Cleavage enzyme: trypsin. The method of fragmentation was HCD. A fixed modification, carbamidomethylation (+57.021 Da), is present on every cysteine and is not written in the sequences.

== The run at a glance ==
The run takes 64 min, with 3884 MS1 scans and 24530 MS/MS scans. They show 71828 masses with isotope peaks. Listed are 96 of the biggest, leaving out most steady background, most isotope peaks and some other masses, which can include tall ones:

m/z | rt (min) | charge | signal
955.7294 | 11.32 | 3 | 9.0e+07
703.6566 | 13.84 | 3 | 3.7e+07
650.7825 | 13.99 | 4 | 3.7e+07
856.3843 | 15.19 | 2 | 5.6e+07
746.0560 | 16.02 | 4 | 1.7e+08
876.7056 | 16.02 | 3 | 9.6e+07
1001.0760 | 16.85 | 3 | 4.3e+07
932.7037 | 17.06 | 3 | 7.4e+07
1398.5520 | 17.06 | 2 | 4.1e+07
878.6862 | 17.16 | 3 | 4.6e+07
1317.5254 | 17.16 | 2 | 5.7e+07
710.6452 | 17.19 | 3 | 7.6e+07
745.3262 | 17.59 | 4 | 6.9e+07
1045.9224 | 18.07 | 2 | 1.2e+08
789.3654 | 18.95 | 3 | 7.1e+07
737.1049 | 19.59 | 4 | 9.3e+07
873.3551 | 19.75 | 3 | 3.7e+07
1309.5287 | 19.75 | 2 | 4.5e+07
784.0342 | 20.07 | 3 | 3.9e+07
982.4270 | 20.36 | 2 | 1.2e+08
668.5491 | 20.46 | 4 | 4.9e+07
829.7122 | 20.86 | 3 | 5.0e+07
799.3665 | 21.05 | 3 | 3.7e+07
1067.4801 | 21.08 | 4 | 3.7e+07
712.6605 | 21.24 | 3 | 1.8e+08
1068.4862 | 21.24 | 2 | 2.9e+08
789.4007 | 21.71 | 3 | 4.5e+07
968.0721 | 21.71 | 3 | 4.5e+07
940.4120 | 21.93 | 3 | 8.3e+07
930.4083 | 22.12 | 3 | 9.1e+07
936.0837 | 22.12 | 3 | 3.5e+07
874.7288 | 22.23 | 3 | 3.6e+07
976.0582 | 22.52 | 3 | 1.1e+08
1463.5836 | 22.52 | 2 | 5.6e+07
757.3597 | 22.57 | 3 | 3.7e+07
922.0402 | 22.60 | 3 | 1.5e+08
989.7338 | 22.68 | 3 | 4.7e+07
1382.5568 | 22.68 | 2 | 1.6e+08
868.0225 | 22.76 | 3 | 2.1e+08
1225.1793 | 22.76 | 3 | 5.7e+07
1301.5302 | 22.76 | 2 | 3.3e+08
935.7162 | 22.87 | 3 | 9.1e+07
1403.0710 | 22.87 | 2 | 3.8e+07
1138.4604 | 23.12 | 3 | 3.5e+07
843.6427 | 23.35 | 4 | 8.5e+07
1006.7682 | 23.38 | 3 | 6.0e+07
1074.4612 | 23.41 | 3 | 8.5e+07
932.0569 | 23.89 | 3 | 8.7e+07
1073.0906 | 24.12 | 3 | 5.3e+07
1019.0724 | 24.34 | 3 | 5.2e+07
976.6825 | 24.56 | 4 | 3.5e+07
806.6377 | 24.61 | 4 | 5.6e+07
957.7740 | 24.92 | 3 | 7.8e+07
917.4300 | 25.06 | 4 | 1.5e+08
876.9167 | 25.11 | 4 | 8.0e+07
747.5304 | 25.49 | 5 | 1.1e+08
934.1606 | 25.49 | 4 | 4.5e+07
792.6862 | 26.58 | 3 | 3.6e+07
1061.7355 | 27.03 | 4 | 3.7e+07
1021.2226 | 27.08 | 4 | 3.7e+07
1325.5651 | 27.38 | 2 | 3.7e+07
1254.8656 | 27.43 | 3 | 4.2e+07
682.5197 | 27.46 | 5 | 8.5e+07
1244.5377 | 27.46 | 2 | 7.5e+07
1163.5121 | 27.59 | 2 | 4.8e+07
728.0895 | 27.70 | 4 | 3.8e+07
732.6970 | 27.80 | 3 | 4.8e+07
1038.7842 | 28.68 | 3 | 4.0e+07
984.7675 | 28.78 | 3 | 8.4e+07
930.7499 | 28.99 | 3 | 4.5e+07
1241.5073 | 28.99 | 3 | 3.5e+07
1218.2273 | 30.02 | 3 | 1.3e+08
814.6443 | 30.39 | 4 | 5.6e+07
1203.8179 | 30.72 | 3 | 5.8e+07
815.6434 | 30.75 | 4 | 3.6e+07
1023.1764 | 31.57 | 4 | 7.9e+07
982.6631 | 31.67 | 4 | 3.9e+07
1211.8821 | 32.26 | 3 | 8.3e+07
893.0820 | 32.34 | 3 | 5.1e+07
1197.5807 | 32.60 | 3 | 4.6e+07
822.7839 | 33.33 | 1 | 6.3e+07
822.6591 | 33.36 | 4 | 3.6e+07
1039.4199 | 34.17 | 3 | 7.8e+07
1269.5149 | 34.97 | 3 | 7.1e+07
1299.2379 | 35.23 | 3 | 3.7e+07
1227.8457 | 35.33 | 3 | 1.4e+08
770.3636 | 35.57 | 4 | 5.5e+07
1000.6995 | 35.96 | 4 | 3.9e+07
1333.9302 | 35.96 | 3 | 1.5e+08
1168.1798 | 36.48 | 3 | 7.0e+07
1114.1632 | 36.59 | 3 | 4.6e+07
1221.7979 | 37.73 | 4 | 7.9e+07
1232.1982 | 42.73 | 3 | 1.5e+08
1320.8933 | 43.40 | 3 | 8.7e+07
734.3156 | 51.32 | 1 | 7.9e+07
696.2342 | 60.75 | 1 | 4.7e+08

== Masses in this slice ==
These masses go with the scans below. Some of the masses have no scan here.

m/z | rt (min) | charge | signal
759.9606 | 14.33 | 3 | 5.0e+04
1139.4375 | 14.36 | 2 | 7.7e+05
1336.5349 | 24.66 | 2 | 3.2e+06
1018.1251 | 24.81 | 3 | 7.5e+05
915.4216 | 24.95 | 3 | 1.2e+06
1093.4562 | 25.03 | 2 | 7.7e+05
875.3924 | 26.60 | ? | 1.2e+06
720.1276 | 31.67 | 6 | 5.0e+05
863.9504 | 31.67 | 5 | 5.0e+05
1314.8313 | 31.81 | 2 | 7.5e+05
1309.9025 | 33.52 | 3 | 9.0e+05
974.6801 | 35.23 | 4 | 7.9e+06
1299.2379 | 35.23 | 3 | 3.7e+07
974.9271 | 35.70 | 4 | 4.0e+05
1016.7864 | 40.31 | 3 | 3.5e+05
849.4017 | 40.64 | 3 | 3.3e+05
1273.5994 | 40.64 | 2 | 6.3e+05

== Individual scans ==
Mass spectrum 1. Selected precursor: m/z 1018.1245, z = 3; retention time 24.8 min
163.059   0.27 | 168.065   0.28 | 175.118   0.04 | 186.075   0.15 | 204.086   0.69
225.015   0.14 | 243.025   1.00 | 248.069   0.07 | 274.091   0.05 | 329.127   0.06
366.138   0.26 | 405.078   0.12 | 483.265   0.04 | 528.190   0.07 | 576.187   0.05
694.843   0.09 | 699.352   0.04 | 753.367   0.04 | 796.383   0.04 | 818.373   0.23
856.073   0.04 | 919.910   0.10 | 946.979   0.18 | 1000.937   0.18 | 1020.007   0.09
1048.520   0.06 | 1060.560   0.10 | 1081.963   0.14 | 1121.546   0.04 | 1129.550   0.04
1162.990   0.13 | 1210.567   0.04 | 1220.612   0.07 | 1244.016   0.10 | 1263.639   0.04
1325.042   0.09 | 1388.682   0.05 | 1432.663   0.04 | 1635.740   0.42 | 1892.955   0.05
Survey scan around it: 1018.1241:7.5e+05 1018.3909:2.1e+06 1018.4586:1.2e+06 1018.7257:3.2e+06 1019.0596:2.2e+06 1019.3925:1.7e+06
Peak labels: no ion series assigned
Interpretation: none found

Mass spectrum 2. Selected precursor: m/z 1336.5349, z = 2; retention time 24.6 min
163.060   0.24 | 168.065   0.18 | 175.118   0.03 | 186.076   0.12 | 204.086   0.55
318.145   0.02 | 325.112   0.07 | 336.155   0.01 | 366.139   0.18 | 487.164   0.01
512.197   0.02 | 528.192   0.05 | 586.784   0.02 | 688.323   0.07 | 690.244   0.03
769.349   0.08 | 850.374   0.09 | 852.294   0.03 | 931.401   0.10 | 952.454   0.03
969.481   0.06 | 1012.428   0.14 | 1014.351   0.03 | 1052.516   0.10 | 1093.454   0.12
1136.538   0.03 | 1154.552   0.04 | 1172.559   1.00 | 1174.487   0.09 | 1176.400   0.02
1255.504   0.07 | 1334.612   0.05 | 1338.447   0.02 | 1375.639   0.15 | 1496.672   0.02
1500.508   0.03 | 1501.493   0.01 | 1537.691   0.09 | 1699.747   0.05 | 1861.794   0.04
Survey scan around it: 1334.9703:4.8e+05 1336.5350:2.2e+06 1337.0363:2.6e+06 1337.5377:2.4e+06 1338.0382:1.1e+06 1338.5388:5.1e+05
Peak labels:
mz,ion
175.12,y1 +R
336.16,b3 +STF
318.15,b3-H2O
168.07,HexNAc-2H2O
186.08,HexNAc-H2O
204.09,HexNAc
366.14,HexHexNAc
528.19,Hex2HexNAc
586.78,Y1^2
688.32,Y2^2
769.35,Y3^2
850.37,Y4^2
931.40,Y5^2
969.48,Y0
1172.56,Y1
1375.64,Y2
1537.69,Y3
1699.75,Y4
1861.79,Y5
Interpretation: STFINMTR plus an N-glycan near 1703 Da; its composition is open
ID confidence: 90%

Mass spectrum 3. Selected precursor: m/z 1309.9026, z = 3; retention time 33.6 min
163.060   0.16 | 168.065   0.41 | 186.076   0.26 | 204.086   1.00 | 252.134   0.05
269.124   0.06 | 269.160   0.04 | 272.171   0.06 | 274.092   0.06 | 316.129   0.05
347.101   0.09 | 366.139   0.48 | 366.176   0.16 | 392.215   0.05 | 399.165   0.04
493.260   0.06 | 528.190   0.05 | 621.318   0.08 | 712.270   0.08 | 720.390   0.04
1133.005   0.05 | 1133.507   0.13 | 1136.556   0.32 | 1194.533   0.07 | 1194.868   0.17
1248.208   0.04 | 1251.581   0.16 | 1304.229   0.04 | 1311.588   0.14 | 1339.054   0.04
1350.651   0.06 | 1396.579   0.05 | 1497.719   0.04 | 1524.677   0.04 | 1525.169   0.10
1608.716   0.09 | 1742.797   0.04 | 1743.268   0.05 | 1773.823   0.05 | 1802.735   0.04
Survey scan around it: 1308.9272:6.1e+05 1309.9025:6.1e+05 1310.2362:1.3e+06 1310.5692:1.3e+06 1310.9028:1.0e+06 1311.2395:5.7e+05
Peak labels:
mz,ion
392.22,y4
493.26,y5 +T
621.32,y6 +Q
720.39,y7 +V
1136.56,y10 +PW[Dioxidation]T
1251.58,y11 +D
1350.65,y12 +V
1497.72,y13 +F
1524.68,y28^2
1608.72,y30^2 +PA
1194.53,y34^3
347.10,b3 +ADC
712.27,b7
1339.05,b26^2
1396.58,b27^2 +D
1304.23,precursor-NH3^3
252.13,int. PPG
269.12,int. PGN
366.18,int. PPGN
1194.87,y34^3 13C
1525.17,y28^2 13C
Interpretation: ADCPPGNPAPTSNHGPDATEAEEDFVDPW[Dioxidation]TVQTSSAK
ID confidence: 40%
Alternatives: anything else (prob. 60%)

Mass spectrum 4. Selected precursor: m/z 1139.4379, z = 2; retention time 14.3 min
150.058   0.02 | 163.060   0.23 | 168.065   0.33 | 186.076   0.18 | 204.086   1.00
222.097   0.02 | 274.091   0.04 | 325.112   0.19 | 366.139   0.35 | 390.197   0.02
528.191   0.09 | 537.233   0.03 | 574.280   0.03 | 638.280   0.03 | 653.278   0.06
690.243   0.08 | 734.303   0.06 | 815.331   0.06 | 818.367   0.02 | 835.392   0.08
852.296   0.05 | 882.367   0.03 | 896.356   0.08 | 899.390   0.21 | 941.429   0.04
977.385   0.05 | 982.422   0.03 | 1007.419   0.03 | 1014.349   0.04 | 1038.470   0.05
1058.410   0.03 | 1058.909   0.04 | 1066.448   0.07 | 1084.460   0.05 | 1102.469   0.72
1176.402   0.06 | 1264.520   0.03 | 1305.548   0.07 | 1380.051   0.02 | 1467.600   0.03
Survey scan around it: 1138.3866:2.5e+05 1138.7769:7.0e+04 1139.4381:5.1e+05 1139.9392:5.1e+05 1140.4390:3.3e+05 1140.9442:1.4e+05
Peak labels:
mz,ion
390.20,y3 +NEK
537.23,y4 +M[Oxidation]
638.28,y5 +T
574.28,y5-CH4SO
168.07,HexNAc-2H2O
186.08,HexNAc-H2O
204.09,HexNAc
366.14,HexHexNAc
528.19,Hex2HexNAc
653.28,Y2^2
734.30,Y3^2
815.33,Y4^2
896.36,Y5^2
899.39,Y0
1102.47,Y1
1305.55,Y2
1467.60,Y3
Interpretation: NFTM[Oxidation]NEK with an N-glycan of about 1378 Da, composition not settled
ID confidence: 90%

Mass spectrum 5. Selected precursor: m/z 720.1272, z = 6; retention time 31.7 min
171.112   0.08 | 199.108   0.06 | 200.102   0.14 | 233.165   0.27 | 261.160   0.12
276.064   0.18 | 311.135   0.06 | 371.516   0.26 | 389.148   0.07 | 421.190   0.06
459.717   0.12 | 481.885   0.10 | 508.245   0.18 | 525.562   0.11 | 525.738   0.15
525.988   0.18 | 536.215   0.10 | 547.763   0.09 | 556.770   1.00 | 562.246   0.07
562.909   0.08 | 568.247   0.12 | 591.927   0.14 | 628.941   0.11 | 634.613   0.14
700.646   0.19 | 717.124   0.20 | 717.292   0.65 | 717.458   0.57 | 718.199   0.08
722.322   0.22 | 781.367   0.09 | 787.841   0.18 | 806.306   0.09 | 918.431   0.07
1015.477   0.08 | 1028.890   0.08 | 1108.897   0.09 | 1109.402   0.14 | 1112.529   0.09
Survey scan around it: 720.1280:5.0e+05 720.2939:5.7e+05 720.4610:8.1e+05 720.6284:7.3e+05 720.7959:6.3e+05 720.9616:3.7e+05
Peak labels:
mz,ion
781.37,y7
918.43,y8 +H
459.72,y8^2
1015.48,y9 +P
508.25,y9^2
1112.53,y10 +P
556.77,y10^2
371.52,y10^3
722.32,y13^2 +SED
481.89,y13^3
787.84,y14^2 +M
525.56,y14^3
568.25,y15^3 +Q
591.93,y16^3 +A
634.61,y17^3 +Q
700.65,y19^3 +PT
261.16,b2 +LF
421.19,b3 +C
536.22,b4 +D
1028.89,b16^2
1108.90,b17^2 +C
547.76,y10-H2O^2
233.17,a2
717.12,precursor-H2O^6
717.29,precursor-NH3^6
171.11,int. PT-CO
199.11,int. PT
200.10,int. QA
276.06,int. CD
389.15,int. CDI
717.46,precursor-NH3^6 13C
1109.40,b17^2 13C
Interpretation: LFCDICDCFDLHDTEDCPTQAQMSEDPPHSTHHGSR
ID confidence: 90%

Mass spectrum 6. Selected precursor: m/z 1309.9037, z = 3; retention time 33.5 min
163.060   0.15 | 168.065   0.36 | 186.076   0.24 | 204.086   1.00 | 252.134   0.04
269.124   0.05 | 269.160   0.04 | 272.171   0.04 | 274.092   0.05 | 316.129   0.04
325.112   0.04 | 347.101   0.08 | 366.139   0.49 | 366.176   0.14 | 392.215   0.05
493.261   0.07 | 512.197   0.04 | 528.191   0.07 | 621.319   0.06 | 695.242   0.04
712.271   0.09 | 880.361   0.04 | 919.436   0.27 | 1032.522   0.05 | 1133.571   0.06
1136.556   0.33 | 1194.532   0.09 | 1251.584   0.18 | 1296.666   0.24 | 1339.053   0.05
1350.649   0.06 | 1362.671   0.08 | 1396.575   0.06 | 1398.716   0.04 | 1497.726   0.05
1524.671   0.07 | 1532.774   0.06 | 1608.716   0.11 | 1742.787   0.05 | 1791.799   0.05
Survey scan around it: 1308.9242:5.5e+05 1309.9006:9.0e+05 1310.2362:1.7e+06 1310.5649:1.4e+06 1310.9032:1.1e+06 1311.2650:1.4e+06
Peak labels:
mz,ion
392.22,y4
493.26,y5 +T
621.32,y6 +Q
1136.56,y10
1251.58,y11 +D
1350.65,y12 +V
1497.73,y13 +F
1524.67,y28^2
1608.72,y30^2 +PA
1742.79,y33^2 +PGN
1194.53,y34^3 +P
347.10,b3 +ADC
712.27,b7
880.36,b9 +PA
1339.05,b26^2
1396.58,b27^2 +D
695.24,b7-NH3
252.13,int. PPG
269.12,int. PGN
366.18,int. PPGN
Interpretation: ADCPPGNPAPTSNHGPDATEAEEDFVDPW[Dioxidation]TVQTSSAK
ID confidence: 35%
Alternatives: anything else (prob. 65%)

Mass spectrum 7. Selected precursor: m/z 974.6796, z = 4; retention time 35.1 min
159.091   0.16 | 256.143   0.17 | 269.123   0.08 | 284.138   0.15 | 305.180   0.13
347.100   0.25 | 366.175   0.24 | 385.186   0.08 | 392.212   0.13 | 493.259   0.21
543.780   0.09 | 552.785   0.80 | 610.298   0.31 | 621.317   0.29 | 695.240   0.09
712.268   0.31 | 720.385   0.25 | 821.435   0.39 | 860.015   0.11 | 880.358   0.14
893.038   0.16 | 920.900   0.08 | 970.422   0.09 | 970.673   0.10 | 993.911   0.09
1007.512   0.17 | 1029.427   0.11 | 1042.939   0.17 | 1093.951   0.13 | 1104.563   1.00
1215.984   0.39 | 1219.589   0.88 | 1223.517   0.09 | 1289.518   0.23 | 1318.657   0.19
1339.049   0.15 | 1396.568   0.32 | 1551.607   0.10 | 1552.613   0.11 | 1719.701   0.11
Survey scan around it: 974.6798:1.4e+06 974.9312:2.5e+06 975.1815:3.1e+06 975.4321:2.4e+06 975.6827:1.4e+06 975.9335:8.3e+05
Peak labels:
mz,ion
305.18,y3 +SAK
392.21,y4 +S
493.26,y5 +T
621.32,y6 +Q
720.39,y7 +V
821.44,y8 +T
1007.51,y9 +W
1104.56,y10 +P
552.79,y10^2
1219.59,y11 +D
610.30,y11^2
1318.66,y12 +V
347.10,b3 +ADC
712.27,b7
880.36,b9 +PA
993.91,b20^2
1029.43,b21^2 +A
1093.95,b22^2 +E
1215.98,b24^2 +ED
1289.52,b25^2 +F
1339.05,b26^2 +V
1396.57,b27^2 +D
543.78,y10-H2O^2
695.24,b7-NH3
970.42,precursor-NH3^4
256.14,int. PW-CO
269.12,int. PGN
284.14,int. PW
366.18,int. PPGN
385.19,int. PWT
159.09,immonium W
970.67,precursor-NH3^4 13C
Interpretation: ADCPPGNPAPTSNHGPDATEAEEDFVDPWTVQTSSAK
ID confidence: 90%

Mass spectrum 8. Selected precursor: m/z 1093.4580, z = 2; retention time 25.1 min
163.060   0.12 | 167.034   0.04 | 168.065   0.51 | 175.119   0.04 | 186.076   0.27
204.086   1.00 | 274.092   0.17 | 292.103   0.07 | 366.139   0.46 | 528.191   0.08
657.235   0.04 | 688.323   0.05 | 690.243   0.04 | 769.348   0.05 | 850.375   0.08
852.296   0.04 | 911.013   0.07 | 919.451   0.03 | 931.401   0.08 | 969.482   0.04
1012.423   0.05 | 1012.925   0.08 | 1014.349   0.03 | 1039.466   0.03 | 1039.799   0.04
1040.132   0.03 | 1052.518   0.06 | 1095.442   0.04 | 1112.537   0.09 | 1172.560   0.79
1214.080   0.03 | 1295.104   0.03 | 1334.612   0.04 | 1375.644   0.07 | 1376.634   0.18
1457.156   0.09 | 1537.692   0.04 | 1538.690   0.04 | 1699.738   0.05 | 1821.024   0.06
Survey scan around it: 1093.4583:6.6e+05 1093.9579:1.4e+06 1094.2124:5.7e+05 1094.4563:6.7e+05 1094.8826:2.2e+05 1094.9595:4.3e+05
Peak labels: no ion series assigned
Interpretation: no confident match

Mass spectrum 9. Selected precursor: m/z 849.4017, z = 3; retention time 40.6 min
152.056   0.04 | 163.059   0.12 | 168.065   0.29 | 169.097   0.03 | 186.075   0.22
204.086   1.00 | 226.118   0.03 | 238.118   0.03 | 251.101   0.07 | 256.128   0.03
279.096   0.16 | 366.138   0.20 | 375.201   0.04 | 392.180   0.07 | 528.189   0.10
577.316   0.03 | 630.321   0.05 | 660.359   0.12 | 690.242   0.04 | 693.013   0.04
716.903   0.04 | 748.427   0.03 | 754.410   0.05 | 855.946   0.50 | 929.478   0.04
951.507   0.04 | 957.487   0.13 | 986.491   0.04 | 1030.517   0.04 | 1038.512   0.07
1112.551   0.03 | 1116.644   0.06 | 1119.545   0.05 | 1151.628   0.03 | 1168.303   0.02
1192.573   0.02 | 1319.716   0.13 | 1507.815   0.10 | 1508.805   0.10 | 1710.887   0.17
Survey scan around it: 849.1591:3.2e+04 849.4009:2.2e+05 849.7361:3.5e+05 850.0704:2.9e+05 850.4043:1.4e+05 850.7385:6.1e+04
Peak labels:
mz,ion
748.43,y6
1116.64,y10
279.10,b2 +YD
392.18,b3 +L
251.10,a2
168.07,HexNAc-2H2O
186.08,HexNAc-H2O
204.09,HexNAc
366.14,HexHexNAc
528.19,Hex2HexNAc
754.41,Y0^2
855.95,Y1^2
957.49,Y2^2
1030.52,Y2+Fuc^2
1038.51,Y3^2
1119.55,Y4^2
1507.82,Y0
1710.89,Y1
169.10,int. PA
238.12,int. PAS-H2O
256.13,int. PAS
375.20,int. INF
630.32,int. PASINF
Interpretation: YDLPASINFILN[Glycan:HexNAc2Hex3Fuc1]K
ID confidence: 90%

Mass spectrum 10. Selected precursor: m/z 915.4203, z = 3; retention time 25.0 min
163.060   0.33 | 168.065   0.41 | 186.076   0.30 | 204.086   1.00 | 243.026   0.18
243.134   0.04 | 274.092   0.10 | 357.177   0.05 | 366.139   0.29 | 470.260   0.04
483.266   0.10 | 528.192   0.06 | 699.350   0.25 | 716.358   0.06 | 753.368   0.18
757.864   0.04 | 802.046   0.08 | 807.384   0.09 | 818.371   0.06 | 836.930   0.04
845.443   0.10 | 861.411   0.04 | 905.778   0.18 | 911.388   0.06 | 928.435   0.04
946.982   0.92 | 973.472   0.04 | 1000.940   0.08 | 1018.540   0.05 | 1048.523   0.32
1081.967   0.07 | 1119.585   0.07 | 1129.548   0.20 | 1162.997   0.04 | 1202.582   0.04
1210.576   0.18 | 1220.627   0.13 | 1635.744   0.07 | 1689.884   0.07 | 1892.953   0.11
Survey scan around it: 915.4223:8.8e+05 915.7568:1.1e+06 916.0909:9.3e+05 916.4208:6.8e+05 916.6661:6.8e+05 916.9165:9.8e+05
Peak labels:
mz,ion
483.27,y4
1018.54,y9
1119.59,y10 +T
1220.63,y11 +T
243.13,b2 +LE
357.18,b3 +N
470.26,b4 +I
699.35,b13-H2O^2
168.07,HexNAc-2H2O
186.08,HexNAc-H2O
204.09,HexNAc
366.14,HexHexNAc
528.19,Hex2HexNAc
753.37,Y3^3
807.38,Y4^3
845.44,Y0^2
861.41,Y5^3
946.98,Y1^2
1048.52,Y2^2
1129.55,Y3^2
1210.58,Y4^2
1689.88,Y0
1892.95,Y1
Interpretation: LENITTGTYTIHAQK plus an N-glycan near 1054 Da; its composition is open
ID confidence: 90%

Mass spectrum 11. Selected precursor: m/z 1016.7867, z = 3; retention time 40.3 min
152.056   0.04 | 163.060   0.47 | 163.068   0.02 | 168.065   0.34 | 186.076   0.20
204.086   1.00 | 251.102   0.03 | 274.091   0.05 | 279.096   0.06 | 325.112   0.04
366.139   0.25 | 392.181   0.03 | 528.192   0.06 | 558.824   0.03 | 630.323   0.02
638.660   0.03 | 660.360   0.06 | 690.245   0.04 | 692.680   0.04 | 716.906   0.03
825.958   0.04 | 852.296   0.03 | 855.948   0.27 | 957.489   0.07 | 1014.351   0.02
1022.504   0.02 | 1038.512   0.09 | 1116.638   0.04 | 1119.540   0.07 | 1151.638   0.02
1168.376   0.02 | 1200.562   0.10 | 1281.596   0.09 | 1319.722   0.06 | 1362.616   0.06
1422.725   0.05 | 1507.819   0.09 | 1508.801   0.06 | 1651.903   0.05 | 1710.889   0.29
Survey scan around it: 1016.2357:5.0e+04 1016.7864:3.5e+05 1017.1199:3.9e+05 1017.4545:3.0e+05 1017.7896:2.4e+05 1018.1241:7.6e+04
Peak labels: no ion series assigned
Interpretation: unassigned

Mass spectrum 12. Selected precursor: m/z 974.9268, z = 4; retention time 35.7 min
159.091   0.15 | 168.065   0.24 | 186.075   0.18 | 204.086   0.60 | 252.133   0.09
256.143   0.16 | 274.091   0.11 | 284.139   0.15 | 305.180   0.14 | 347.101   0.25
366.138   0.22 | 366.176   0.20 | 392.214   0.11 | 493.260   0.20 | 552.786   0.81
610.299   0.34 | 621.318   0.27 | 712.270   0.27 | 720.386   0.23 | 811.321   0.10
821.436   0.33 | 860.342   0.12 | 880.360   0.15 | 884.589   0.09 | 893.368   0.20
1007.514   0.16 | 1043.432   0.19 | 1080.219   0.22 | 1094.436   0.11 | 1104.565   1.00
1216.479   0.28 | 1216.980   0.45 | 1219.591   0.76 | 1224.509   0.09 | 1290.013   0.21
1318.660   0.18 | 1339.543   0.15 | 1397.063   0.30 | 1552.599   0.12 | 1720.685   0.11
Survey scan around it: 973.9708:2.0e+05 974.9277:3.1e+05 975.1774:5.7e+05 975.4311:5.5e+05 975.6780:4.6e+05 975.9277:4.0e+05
Compared with scan 7, this peptide measures about 0.99 Da heavier. Recurring here: scan 7's y7, y8, y9, y10, y10^2, y11, y11^2 and y12. Moved by the same mass, divided by the ion's charge: that scan's b22^2 to 1094.44, b24^2 to 1216.48, b25^2 to 1290.01, b26^2 to 1339.54, b27^2 to 1397.06.
Peak labels:
mz,ion
305.18,y3 +SAK
392.21,y4 +S
493.26,y5 +T
621.32,y6 +Q
720.39,y7 +V
821.44,y8 +T
1007.51,y9 +W
1104.57,y10 +P
552.79,y10^2
1219.59,y11 +D
610.30,y11^2
1318.66,y12 +V
347.10,b3 +ADC
712.27,b7
880.36,b9 +PA
1094.44,b22^2
1216.48,b24^2 +ED
1290.01,b25^2 +F
1339.54,b26^2 +V
1397.06,b27^2 +D
252.13,int. PPG
256.14,int. PW-CO
284.14,int. PW
366.18,int. PPGN
159.09,immonium W
1216.98,b24^2 13C
Interpretation: ADCPPGNPAPTSN[Deamidated]HGPDATEAEEDFVDPWTVQTSSAK
ID confidence: 70%
Alternatives: anything else (prob. 30%)

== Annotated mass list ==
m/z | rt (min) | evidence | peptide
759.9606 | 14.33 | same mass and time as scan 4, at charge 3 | NFTM[Oxidation]NEK with an N-glycan of about 1378 Da, composition not settled
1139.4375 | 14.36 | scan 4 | NFTM[Oxidation]NEK plus an N-glycan near 1378 Da; its composition is open
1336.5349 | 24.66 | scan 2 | STFINMTR with an N-glycan of about 1703 Da, composition not settled
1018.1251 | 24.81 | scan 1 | unassigned
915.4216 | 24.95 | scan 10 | LENITTGTYTIHAQK carrying about 1054 Da of N-glycan of unsettled composition
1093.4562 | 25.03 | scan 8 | unassigned
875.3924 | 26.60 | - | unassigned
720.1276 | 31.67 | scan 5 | LFCDICDCFDLHDTEDCPTQAQMSEDPPHSTHHGSR
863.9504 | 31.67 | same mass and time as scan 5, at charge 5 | LFCDICDCFDLHDTEDCPTQAQMSEDPPHSTHHGSR
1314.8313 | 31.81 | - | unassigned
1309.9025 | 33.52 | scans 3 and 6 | ADCPPGNPAPTSNHGPDATEAEEDFVDPW[Dioxidation]TVQTSSAK (only a guess)
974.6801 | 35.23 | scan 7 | ADCPPGNPAPTSNHGPDATEAEEDFVDPWTVQTSSAK
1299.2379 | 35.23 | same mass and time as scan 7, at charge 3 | ADCPPGNPAPTSNHGPDATEAEEDFVDPWTVQTSSAK
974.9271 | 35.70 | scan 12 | ADCPPGNPAPTSN[Deamidated]HGPDATEAEEDFVDPWTVQTSSAK (uncertain)
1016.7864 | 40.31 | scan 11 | unassigned
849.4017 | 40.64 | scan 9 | YDLPASINFILN[Glycan:HexNAc2Hex3Fuc1]K
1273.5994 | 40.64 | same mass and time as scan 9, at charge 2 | YDLPASINFILN[Glycan:HexNAc2Hex3Fuc1]K